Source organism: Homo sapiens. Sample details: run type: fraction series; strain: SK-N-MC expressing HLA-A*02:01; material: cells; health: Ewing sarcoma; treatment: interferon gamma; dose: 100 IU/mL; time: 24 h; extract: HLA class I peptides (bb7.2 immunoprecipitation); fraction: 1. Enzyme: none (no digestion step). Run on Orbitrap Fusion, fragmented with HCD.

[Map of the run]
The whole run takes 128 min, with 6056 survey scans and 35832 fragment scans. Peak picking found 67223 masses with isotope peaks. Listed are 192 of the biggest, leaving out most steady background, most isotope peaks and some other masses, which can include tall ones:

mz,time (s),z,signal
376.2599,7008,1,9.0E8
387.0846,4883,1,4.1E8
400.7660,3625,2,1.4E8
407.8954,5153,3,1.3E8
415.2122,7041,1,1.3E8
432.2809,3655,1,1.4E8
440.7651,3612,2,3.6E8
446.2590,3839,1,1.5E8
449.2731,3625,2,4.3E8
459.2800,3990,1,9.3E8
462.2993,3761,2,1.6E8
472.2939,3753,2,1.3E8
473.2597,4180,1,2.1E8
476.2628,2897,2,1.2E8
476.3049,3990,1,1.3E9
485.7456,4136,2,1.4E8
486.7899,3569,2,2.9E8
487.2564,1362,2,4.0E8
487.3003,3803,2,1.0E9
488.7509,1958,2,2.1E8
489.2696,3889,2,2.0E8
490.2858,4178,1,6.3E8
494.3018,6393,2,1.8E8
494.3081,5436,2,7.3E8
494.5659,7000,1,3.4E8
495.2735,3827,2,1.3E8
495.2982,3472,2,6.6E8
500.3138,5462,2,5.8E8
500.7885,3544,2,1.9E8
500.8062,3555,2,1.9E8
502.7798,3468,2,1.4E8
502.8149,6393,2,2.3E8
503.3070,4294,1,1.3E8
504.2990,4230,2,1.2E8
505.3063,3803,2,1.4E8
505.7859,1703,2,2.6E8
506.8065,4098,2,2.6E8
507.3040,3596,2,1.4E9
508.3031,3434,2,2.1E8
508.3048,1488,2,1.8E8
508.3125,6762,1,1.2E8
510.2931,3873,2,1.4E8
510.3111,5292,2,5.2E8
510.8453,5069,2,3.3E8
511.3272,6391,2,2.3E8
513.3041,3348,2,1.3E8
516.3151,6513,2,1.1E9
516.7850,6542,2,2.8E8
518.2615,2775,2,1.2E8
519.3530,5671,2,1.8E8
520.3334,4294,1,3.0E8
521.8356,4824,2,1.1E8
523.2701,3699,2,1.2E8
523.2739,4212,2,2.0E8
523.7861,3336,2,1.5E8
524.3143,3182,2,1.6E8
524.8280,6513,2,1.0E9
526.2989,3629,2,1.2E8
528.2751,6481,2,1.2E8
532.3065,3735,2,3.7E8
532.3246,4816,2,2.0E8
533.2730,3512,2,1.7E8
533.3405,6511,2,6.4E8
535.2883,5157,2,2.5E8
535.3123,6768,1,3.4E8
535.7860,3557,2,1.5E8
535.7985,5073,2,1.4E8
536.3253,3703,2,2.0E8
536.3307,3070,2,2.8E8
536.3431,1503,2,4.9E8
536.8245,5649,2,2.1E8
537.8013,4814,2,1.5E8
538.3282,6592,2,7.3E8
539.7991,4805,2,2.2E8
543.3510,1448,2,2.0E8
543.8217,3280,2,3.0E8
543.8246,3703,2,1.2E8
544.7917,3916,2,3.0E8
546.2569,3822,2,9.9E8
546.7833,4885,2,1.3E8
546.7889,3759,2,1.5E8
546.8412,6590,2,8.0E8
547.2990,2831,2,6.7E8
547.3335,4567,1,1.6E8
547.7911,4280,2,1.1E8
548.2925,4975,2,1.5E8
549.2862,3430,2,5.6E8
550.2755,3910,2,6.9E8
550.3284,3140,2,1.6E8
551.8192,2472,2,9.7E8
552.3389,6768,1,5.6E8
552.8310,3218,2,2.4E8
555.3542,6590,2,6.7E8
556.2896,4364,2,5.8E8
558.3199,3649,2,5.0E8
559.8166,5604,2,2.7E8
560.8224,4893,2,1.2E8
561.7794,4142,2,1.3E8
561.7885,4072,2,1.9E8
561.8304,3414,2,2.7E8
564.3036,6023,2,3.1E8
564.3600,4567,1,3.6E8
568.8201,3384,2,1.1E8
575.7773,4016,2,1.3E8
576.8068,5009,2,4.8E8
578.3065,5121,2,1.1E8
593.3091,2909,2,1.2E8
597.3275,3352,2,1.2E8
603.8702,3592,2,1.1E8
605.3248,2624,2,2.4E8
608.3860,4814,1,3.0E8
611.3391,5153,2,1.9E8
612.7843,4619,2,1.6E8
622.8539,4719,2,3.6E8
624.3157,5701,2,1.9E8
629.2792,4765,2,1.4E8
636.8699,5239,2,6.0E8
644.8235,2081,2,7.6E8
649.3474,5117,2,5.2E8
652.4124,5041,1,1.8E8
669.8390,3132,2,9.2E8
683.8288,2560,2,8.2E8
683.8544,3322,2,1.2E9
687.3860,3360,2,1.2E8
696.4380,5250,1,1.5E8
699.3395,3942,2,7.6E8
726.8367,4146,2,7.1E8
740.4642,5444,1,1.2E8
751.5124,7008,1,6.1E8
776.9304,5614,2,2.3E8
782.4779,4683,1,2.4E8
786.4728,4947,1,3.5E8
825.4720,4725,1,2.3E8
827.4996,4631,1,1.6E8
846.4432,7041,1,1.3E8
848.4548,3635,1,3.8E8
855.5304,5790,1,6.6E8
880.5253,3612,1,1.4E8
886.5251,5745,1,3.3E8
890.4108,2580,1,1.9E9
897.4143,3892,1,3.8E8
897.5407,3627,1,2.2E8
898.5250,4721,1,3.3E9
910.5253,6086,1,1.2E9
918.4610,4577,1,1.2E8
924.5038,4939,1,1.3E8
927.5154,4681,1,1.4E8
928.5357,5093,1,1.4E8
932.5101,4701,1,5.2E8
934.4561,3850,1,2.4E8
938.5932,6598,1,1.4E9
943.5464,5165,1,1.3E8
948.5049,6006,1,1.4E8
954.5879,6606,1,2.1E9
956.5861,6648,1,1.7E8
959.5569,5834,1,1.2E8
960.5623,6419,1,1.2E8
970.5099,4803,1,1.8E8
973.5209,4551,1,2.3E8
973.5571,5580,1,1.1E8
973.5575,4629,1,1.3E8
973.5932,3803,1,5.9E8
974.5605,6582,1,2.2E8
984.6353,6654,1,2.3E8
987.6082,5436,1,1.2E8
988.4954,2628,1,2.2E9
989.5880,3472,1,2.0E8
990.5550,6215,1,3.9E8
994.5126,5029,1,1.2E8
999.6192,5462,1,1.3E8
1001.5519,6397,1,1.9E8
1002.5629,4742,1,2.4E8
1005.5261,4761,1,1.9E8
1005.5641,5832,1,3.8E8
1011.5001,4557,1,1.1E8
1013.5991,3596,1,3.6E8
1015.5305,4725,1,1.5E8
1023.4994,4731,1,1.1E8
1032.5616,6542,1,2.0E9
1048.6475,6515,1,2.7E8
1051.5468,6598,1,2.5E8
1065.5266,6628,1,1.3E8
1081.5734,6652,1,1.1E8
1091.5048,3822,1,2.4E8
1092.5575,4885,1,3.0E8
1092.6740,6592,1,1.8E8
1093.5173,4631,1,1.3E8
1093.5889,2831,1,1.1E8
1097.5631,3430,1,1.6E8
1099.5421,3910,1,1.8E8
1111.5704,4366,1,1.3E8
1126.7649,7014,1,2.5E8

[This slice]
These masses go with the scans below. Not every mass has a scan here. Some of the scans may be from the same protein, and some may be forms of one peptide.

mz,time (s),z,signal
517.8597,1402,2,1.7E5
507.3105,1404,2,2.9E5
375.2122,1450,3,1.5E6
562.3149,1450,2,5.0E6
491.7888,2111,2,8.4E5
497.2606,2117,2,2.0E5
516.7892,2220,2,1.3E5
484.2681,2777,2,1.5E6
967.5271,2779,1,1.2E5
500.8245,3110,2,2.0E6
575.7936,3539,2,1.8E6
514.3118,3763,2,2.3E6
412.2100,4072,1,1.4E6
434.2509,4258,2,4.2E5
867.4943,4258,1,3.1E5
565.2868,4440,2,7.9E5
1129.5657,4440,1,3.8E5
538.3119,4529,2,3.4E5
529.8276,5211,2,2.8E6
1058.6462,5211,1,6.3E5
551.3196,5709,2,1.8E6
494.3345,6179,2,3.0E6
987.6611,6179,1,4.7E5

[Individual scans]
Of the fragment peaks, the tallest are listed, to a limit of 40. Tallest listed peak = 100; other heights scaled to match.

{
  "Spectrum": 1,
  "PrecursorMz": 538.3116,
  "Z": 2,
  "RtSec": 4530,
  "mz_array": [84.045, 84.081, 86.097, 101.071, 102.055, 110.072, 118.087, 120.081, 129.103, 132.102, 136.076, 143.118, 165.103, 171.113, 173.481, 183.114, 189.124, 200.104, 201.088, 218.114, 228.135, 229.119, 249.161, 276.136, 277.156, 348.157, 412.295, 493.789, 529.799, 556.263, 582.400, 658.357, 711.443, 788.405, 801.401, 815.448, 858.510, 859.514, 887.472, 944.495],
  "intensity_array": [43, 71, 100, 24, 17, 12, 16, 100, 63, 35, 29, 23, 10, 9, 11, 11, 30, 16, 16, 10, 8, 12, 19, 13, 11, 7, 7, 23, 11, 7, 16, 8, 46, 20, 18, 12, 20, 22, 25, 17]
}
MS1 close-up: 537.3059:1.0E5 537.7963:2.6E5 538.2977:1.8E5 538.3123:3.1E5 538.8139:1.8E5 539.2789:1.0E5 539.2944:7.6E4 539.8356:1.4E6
Possible sequences:
1. KLGLGLEFQA 99%
Peak identities: 84.045 = imm. E-H2O, 84.081 = imm. K-NH3, 86.097 = imm. L/I, 101.071 = imm. Q, 102.055 = imm. E, 120.081 = imm. F, 200.104 = y2-H2O+, 201.088 = y2-NH3+, 218.114 = y2+, 228.135 = int GLG, 348.157 = y3-NH3+, 412.295 = b4+, 493.789 = b9++, 529.799 = prec-NH3++, 582.400 = b6+, 711.443 = b7+, 858.510 = b8+

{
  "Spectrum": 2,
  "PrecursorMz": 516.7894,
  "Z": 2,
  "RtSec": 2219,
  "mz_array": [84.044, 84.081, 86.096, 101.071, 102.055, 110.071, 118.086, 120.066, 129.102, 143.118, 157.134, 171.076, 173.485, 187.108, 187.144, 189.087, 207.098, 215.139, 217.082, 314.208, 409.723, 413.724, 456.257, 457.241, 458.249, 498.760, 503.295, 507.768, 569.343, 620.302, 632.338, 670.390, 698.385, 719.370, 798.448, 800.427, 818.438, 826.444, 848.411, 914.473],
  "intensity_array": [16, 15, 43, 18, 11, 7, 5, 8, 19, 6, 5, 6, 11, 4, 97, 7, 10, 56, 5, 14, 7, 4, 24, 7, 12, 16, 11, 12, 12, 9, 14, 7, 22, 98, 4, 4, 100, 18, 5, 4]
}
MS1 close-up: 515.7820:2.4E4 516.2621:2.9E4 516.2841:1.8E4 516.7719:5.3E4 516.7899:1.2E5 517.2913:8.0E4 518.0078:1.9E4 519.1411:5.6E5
Possible sequences:
1. TLVSEQTRV 99%
Peak identities: 84.044 = imm. E-H2O, 86.096 = imm. L/I, 101.071 = imm. Q, 102.055 = imm. E, 118.086 = y1+, 187.108 = int VS, 187.144 = a2+, 189.087 = int SE-CO, 215.139 = b2+, 217.082 = int SE, 314.208 = b3+, 409.723 = y7++, 458.249 = b8++, 503.295 = y4+, 632.338 = y5+, 719.370 = y6+, 800.427 = y7-H2O+, 818.438 = y7+

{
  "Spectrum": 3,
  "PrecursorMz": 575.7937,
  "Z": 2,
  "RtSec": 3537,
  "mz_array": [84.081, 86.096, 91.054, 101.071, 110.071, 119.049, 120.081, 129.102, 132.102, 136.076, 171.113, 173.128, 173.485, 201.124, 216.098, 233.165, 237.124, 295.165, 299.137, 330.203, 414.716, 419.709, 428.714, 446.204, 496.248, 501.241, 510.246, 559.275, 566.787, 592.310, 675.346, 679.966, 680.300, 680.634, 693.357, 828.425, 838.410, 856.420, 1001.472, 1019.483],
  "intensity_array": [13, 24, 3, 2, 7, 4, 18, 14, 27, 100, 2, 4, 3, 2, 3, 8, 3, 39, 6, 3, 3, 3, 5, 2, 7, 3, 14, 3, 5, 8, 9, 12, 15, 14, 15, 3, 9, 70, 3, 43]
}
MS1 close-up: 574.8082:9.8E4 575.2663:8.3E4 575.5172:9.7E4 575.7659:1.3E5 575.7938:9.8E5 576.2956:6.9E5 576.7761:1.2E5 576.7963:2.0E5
Possible sequences:
1. KTFSQTYYL 99%
Peak identities: 84.081 = imm. K-NH3, 86.096 = imm. L/I, 101.071 = imm. Q, 120.081 = imm. F, 132.102 = y1+, 136.076 = imm. Y, 216.098 = int SQ, 295.165 = y2+, 419.709 = b7-H2O++, 428.714 = b7++, 501.241 = b8-H2O++, 510.246 = b8++, 559.275 = y4+, 566.787 = prec-H2O++, 592.310 = b5+, 675.346 = b6-H2O+, 693.357 = b6+, 828.425 = a7+, 838.410 = b7-H2O+, 856.420 = b7+, 1001.472 = b8-H2O+, 1019.483 = b8+

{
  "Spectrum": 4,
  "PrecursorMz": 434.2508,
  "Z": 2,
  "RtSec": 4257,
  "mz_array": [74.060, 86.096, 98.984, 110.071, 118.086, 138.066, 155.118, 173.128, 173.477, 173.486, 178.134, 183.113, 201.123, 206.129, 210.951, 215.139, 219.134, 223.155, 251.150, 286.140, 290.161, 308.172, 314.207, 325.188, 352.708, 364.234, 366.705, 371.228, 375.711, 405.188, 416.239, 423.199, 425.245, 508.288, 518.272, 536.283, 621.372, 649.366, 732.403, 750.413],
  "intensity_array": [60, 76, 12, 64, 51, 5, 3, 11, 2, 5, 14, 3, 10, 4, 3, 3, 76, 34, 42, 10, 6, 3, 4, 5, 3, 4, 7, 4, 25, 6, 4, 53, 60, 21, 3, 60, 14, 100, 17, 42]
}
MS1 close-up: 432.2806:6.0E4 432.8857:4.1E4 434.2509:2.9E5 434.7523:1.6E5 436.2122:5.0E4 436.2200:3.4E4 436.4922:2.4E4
Possible sequences:
1. HLGDILTV 99%
Peak identities: 74.060 = imm. T, 86.096 = imm. L/I, 110.071 = imm. H, 118.086 = y1+, 201.123 = y2-H2O+, 215.139 = int LT, 219.134 = y2+, 223.155 = a2+, 251.150 = b2+, 286.140 = int LGD, 290.161 = b3-H2O+, 308.172 = b3+, 314.207 = y3-H2O+, 325.188 = b6++, 366.705 = b7-H2O++, 375.711 = b7++, 405.188 = b4-H2O+, 423.199 = b4+, 425.245 = prec-H2O++, 508.288 = a5+, 518.272 = b5-H2O+, 536.283 = b5+, 621.372 = a6+, 649.366 = b6+, 732.403 = b7-H2O+, 750.413 = b7+

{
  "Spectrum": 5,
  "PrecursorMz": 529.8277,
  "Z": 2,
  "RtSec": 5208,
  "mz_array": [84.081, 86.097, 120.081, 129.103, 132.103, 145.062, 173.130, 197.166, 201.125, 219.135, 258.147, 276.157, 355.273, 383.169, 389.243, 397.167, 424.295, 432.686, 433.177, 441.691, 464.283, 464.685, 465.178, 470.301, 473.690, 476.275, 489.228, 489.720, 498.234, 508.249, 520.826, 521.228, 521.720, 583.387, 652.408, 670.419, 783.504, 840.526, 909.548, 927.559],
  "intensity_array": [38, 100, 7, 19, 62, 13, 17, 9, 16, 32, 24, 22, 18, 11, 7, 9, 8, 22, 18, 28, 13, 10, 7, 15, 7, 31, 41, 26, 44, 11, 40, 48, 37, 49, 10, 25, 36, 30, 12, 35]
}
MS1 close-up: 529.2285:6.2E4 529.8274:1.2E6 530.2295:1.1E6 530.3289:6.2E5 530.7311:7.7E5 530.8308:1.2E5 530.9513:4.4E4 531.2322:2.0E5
Possible sequences:
1. KLIDISIGSL 99%
Peak identities: 84.081 = imm. K-NH3, 86.097 = imm. L/I, 132.103 = y1+, 145.062 = int GS, 201.125 = y2-H2O+, 219.135 = y2+, 258.147 = y3-H2O+, 276.157 = y3+, 355.273 = b3+, 389.243 = y4+, 464.283 = b9++, 470.301 = b4+, 476.275 = y5+, 520.826 = prec-H2O++, 583.387 = b5+, 652.408 = b6-H2O+, 670.419 = b6+, 783.504 = b7+, 840.526 = b8+, 909.548 = b9-H2O+, 927.559 = b9+

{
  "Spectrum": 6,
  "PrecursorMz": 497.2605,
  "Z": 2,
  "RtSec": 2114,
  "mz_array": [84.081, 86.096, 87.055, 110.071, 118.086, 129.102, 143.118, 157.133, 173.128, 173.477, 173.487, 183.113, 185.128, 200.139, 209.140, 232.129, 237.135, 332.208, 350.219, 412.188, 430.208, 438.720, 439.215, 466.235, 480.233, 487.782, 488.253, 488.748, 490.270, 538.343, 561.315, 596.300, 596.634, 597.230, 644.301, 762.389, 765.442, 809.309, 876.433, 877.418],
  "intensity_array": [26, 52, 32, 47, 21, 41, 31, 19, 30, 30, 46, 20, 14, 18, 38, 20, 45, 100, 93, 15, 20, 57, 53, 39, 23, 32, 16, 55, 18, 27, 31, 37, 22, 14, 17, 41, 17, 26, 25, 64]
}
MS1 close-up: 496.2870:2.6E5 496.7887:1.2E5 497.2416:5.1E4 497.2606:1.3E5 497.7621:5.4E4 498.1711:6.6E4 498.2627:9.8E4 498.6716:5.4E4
Possible sequences:
1. HVLPNSNNV 99%
Peak identities: 86.096 = imm. L/I, 87.055 = imm. N, 110.071 = imm. H, 118.086 = y1+, 209.140 = a2+, 232.129 = y2+, 237.135 = b2+, 332.208 = b3-H2O+, 350.219 = b3+, 430.208 = b8-NH3++, 438.720 = b8++, 488.253 = prec-H2O++, 488.748 = prec-NH3++, 561.315 = b5+, 644.301 = y6+, 762.389 = b7+, 876.433 = b8+

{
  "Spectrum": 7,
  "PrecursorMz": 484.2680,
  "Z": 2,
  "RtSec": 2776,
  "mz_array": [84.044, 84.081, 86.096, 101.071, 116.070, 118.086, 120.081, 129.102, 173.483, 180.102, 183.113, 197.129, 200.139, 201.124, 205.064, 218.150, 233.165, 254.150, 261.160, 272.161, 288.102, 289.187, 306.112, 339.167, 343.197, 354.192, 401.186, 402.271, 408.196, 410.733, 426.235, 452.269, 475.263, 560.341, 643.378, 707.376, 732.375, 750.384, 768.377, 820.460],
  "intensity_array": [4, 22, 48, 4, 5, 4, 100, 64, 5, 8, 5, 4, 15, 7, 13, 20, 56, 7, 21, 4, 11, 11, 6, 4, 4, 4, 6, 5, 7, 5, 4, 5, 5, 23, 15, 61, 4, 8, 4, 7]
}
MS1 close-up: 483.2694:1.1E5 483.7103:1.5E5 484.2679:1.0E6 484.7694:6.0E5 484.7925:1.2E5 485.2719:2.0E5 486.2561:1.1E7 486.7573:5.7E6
Possible sequences:
1. FLM(+15.99)GTIAKA 99%
Peak identities: 84.081 = imm. K-NH3, 86.096 = imm. L/I, 120.081 = imm. F, 200.139 = y2-H2O+, 201.124 = y2-NH3+, 205.064 = int M(+15.99)G, 218.150 = y2+, 233.165 = a2+, 261.160 = b2+, 272.161 = y3-NH3+, 288.102 = int M(+15.99)GT-H2O, 289.187 = y3+, 306.112 = int M(+15.99)GT, 343.197 = int GTIA, 354.192 = y7++, 402.271 = y4+, 408.196 = b3+, 410.733 = y8++, 452.269 = prec-CH4SO++, 475.263 = prec-H2O++, 560.341 = y6+, 643.378 = y7-CH4SO+, 707.376 = y7+, 732.375 = b7-H2O+, 750.384 = b7+, 820.460 = y8+

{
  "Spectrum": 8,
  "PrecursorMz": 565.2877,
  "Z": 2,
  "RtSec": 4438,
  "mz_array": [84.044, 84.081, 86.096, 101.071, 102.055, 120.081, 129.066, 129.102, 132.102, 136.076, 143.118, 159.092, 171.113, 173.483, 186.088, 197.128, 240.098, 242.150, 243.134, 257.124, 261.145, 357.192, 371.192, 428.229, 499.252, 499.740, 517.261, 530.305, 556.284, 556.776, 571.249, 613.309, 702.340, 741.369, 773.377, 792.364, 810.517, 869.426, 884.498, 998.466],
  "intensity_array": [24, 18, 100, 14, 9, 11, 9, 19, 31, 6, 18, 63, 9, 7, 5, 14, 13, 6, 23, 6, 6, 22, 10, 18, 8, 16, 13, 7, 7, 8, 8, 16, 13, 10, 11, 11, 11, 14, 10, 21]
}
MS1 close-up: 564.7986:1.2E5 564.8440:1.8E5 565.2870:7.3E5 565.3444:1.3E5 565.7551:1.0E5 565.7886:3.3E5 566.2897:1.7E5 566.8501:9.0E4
Possible sequences:
1. GLWAGQQQEL 99%
Peak identities: 84.044 = imm. E-H2O, 86.096 = imm. L/I, 101.071 = imm. Q, 102.055 = imm. E, 129.066 = int AG, 132.102 = y1+, 143.118 = a2+, 159.092 = imm. W, 171.113 = b2+, 186.088 = int GQ, 243.134 = y2-H2O+, 257.124 = int QQ, 261.145 = y2+, 357.192 = b3+, 371.192 = y3-H2O+, 428.229 = b4+, 499.252 = y4-H2O+, 517.261 = y4+, 556.284 = prec-H2O++, 556.776 = prec-NH3++, 613.309 = b6+, 702.340 = y6+, 741.369 = b7+, 773.377 = y7+, 869.426 = b8+, 998.466 = b9+

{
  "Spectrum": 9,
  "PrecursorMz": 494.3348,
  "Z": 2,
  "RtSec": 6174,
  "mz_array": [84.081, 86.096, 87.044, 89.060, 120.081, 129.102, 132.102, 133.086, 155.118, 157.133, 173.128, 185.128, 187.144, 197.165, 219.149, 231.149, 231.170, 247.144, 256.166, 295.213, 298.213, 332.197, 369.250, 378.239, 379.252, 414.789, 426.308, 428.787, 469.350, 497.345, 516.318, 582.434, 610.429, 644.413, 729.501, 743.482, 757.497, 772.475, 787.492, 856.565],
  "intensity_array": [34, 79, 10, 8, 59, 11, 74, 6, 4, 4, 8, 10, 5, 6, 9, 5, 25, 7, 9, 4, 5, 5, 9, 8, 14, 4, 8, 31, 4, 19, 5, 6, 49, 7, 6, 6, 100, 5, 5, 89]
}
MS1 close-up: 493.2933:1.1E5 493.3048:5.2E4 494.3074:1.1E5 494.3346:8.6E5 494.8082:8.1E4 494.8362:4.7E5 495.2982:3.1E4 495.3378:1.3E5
Possible sequences:
1. KLALAIFVI 99%
Peak identities: 84.081 = imm. K-NH3, 86.096 = imm. L/I, 120.081 = imm. F, 132.102 = y1+, 157.133 = int LA-CO, 185.128 = int LA, 219.149 = int FV-CO, 231.170 = y2+, 247.144 = int FV, 256.166 = int ALA, 295.213 = b3-H2O+, 298.213 = int LAL, 332.197 = int AIF, 369.250 = int LALA, 378.239 = y3+, 379.252 = b7++, 426.308 = b4+, 428.787 = b8++, 469.350 = a5+, 497.345 = b5+, 582.434 = a6+, 610.429 = b6+, 729.501 = a7+, 757.497 = b7+, 856.565 = b8+

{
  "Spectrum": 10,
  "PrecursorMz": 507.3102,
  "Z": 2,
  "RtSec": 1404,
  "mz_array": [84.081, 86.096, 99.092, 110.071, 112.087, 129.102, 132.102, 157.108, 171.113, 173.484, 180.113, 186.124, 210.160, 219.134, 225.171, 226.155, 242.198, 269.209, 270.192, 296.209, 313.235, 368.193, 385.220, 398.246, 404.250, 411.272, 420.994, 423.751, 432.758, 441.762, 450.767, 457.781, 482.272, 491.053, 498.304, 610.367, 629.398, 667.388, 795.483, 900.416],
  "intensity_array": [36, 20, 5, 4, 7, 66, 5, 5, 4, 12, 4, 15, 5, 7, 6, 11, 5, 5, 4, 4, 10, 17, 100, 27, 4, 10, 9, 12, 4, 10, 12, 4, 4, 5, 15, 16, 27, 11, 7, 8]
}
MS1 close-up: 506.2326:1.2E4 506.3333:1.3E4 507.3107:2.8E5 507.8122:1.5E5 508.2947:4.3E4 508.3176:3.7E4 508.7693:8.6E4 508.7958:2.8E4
Possible sequences:
1. RLDPKGKSL 99%
Peak identities: 84.081 = imm. K-NH3, 86.096 = imm. L/I, 112.087 = imm. R-NH3, 132.102 = y1+, 186.124 = int KG, 219.134 = y2+, 226.155 = int PK, 242.198 = a2+, 270.192 = b2+, 368.193 = b3-NH3+, 385.220 = b3+, 398.246 = b7++, 404.250 = y4+, 411.272 = int PKGK, 432.758 = b8-H2O++, 441.762 = b8++, 482.272 = b4+, 498.304 = prec-H2O++, 610.367 = b5+, 629.398 = y6+, 667.388 = b6+, 795.483 = b7+

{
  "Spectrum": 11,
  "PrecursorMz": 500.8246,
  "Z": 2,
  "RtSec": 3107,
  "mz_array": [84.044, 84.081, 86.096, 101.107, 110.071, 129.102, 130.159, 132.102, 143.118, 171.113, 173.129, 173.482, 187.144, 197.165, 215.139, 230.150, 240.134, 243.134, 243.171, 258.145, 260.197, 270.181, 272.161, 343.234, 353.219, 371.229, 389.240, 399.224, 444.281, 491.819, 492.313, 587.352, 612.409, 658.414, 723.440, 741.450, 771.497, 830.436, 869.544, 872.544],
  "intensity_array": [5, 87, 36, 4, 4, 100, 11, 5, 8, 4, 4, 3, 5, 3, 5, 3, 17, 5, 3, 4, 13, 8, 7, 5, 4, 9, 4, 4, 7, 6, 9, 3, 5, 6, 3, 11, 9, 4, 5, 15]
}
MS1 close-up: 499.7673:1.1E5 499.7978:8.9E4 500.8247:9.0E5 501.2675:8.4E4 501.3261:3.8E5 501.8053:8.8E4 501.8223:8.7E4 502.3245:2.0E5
Possible sequences:
1. KTLGVLEKI 95%
Peak identities: 84.044 = imm. E-H2O, 84.081 = imm. K-NH3, 86.096 = imm. L/I, 101.107 = a1+, 132.102 = y1+, 230.150 = b2+, 243.171 = y2-NH3+, 260.197 = y2+, 270.181 = int LGV, 272.161 = int TLG, 343.234 = b3+, 371.229 = b7++, 389.240 = y3+, 399.224 = int GVLE, 491.819 = prec-H2O++, 492.313 = prec-NH3++, 612.409 = b6+, 658.414 = y6+, 723.440 = b7-H2O+, 741.450 = b7+, 771.497 = y7+, 869.544 = b8+, 872.544 = y8+

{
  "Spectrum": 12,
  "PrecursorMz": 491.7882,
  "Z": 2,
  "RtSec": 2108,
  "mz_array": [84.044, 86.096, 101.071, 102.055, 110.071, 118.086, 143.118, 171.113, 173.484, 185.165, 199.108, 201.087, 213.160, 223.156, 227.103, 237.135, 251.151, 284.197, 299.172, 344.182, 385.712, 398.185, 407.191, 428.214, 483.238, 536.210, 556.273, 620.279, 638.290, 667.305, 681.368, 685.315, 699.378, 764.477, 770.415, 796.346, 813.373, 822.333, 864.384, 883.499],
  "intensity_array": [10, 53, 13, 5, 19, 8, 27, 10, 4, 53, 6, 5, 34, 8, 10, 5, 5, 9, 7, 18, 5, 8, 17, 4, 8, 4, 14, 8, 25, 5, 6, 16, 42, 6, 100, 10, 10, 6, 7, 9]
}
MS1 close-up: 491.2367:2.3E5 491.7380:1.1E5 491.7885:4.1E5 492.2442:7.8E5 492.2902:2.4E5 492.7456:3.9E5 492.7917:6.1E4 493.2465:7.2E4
Possible sequences:
1. VIAPRVQEA 85%
Peak identities: 84.044 = imm. E-H2O, 86.096 = imm. L/I, 101.071 = imm. Q, 102.055 = imm. E, 185.165 = a2+, 201.087 = y2-H2O+, 213.160 = b2+, 284.197 = b3+, 385.712 = y7++, 428.214 = y4-H2O+, 681.368 = y6-H2O+, 699.378 = y6+, 764.477 = b7+, 770.415 = y7+, 883.499 = y8+
Another precursor seems to contribute: GLQEGTHEL, 2+, precursor 492.24. Ions: 171.113 = b2+, 299.172 = b3+, 556.273 = y5+, 685.315 = y6+, 813.373 = y7+

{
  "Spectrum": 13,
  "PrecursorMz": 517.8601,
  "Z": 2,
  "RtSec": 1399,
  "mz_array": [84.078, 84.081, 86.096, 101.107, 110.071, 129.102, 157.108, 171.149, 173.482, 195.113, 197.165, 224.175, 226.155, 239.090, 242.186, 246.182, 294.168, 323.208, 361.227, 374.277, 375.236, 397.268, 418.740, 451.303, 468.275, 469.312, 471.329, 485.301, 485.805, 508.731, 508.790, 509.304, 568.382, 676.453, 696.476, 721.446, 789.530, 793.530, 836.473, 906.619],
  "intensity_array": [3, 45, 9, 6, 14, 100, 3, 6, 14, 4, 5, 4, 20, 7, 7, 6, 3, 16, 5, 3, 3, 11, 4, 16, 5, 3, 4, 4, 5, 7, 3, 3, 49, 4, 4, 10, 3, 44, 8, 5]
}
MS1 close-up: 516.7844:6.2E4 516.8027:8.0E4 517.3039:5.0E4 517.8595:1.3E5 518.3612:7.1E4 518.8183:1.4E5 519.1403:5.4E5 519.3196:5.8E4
Possible sequences:
1. KLPKPPKKV 99%
Peak identities: 84.081 = imm. K-NH3, 86.096 = imm. L/I, 101.107 = a1+, 224.175 = b2-H2O+, 242.186 = b2+, 246.182 = y2+, 323.208 = int PKP, 374.277 = y3+, 397.268 = y7++, 451.303 = int KPPK, 471.329 = y4+, 568.382 = y5+, 676.453 = int PKPPKK, 696.476 = y6+, 789.530 = b7+, 793.530 = y7+, 906.619 = y8+

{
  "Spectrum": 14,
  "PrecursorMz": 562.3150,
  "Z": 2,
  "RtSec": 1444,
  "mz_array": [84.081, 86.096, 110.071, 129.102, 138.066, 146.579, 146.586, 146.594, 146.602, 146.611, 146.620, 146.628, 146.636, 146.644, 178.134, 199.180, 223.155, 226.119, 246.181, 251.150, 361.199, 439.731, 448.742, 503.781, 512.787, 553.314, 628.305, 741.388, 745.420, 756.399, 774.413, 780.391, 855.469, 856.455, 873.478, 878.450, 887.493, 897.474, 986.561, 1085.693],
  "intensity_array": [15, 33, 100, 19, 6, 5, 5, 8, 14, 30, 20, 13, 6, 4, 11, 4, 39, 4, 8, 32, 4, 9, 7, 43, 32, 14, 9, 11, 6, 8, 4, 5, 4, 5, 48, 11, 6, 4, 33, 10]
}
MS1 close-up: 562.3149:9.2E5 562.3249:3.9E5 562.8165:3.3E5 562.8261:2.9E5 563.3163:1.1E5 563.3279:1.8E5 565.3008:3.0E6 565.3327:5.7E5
Possible sequences:
1. HLQERVDKV 99%
Peak identities: 84.081 = imm. K-NH3, 86.096 = imm. L/I, 110.071 = imm. H, 223.155 = a2+, 246.181 = y2+, 251.150 = b2+, 361.199 = b3-H2O+, 439.731 = b7++, 553.314 = prec-H2O++, 745.420 = y6+, 855.469 = y7-H2O+, 856.455 = y7-NH3+, 873.478 = y7+, 878.450 = b7+, 986.561 = y8+

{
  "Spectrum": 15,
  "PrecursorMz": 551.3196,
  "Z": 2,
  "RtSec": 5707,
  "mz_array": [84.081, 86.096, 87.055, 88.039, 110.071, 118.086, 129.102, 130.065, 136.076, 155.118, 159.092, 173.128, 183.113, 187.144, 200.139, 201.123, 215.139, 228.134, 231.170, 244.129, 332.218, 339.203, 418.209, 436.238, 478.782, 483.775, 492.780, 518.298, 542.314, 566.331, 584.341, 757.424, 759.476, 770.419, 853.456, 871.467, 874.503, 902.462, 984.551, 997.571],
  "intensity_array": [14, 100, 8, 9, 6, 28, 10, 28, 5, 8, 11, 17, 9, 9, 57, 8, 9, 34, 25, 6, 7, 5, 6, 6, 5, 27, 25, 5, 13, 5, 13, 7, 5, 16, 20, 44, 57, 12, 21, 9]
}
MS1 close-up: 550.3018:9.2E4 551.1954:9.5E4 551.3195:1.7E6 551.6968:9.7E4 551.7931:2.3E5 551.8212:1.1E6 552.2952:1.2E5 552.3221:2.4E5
Possible sequences:
1. NLDKLWTLV 99%
Peak identities: 84.081 = imm. K-NH3, 86.096 = imm. L/I, 87.055 = a1+, 88.039 = imm. D, 118.086 = y1+, 159.092 = imm. W, 187.144 = int TL-CO, 200.139 = a2+, 215.139 = int TL, 228.134 = b2+, 231.170 = y2+, 244.129 = int DK, 332.218 = y3+, 436.238 = b7++, 483.775 = b8-H2O++, 492.780 = b8++, 518.298 = y4+, 542.314 = prec-H2O++, 566.331 = b5-H2O+, 584.341 = b5+, 759.476 = y6+, 770.419 = b6+, 853.456 = b7-H2O+, 871.467 = b7+, 874.503 = y7+, 984.551 = b8+

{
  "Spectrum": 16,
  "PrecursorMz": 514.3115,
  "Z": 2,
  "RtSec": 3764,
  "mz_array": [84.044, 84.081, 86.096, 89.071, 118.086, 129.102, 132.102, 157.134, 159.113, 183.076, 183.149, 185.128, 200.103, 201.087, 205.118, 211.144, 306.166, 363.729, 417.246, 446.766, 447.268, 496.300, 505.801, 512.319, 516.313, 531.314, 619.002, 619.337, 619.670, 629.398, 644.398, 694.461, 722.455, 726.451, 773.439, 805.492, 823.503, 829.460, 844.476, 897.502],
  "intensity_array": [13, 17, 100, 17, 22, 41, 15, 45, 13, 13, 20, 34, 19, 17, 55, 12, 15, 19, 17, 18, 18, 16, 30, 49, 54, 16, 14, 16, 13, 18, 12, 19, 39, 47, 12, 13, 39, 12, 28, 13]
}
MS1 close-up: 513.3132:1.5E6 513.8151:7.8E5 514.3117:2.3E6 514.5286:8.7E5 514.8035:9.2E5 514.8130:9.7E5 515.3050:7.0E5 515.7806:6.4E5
Possible sequences:
1. IKVPGNLTSV 35%
2. KLDLQKPSV 30%
The evidence is split between these peptides.
Peak identities, assuming the first: 84.081 = imm. K-NH3, 86.096 = imm. L/I, 118.086 = y1+, 205.118 = y2+, 306.166 = y3+, 446.766 = b9-H2O++, 447.268 = b9-H2O++ iso1, 505.801 = prec-NH3++, 694.461 = a7+, 722.455 = b7+, 805.492 = b8-H2O+, 823.503 = b8+, 897.502 = y9-NH3+
Another precursor seems to contribute: ALAEIAKAEL, 2+, precursor 514.80. Ions: 132.102 = y1+, 185.128 = b2+, 531.314 = y5+, 644.398 = y6+, 773.439 = y7+, 844.476 = y8+

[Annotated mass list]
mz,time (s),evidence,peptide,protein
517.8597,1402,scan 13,KLPKPPKKV,BTN3A1
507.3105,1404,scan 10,RLDPKGKSL,TECR
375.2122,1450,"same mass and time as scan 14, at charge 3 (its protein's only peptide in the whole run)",HLQERVDKV,PCYT1A (rests on one peptide)
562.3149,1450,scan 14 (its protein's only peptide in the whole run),HLQERVDKV,PCYT1A (rests on one peptide)
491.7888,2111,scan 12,VIAPRVQEA,CTTNBP2
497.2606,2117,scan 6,HVLPNSNNV,G2E3
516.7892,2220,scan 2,TLVSEQTRV,RPL27A
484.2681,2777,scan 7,FLM(+15.99)GTIAKA,CTTNBP2
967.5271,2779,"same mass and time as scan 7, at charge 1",FLM(+15.99)GTIAKA,CTTNBP2
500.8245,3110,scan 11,KTLGVLEKI,G2E3
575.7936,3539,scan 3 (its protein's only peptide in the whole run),KTFSQTYYL,ZNF765 (rests on one peptide)
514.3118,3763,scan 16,IKVPGNLTSV (only a guess),-
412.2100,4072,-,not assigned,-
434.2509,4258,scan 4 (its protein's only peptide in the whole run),HLGDILTV,PIK3R1 (rests on one peptide)
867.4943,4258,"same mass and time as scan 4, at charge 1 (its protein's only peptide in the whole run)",HLGDILTV,PIK3R1 (rests on one peptide)
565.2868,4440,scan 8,GLWAGQQQEL,PCNX3 (or a close relative)
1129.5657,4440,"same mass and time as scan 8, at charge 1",GLWAGQQQEL,PCNX3 (or a close relative)
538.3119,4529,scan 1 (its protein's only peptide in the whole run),KLGLGLEFQA,VDAC1 (rests on one peptide)
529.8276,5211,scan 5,KLIDISIGSL,KSR1
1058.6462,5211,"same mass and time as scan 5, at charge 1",KLIDISIGSL,KSR1
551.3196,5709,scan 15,NLDKLWTLV,RPL27A
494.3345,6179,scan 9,KLALAIFVI,TECR
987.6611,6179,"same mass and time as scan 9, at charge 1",KLALAIFVI,TECR

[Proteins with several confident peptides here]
- Scans 2 and 15: 2 peptides of Large ribosomal subunit protein uL15 (RPL27A, P46776). These scans cover residues 74-88 of its 148 residues.
- Scans 6 and 11: 2 peptides of G2/M phase-specific E3 ubiquitin-protein ligase (G2E3, Q7L622). These scans cover residues 301-309 and 564-572 of its 706 residues.
- Scans 7 and 12: 2 peptides of Cortactin-binding protein 2 (CTTNBP2, Q8WZ74). These scans cover residues 1244-1252 and 1361-1369 of its 1663 residues.
- Scans 9 and 10: 2 peptides of Very-long-chain enoyl-CoA reductase (TECR, Q9NZ01). These scans cover residues 51-59 and 195-203 of its 308 residues.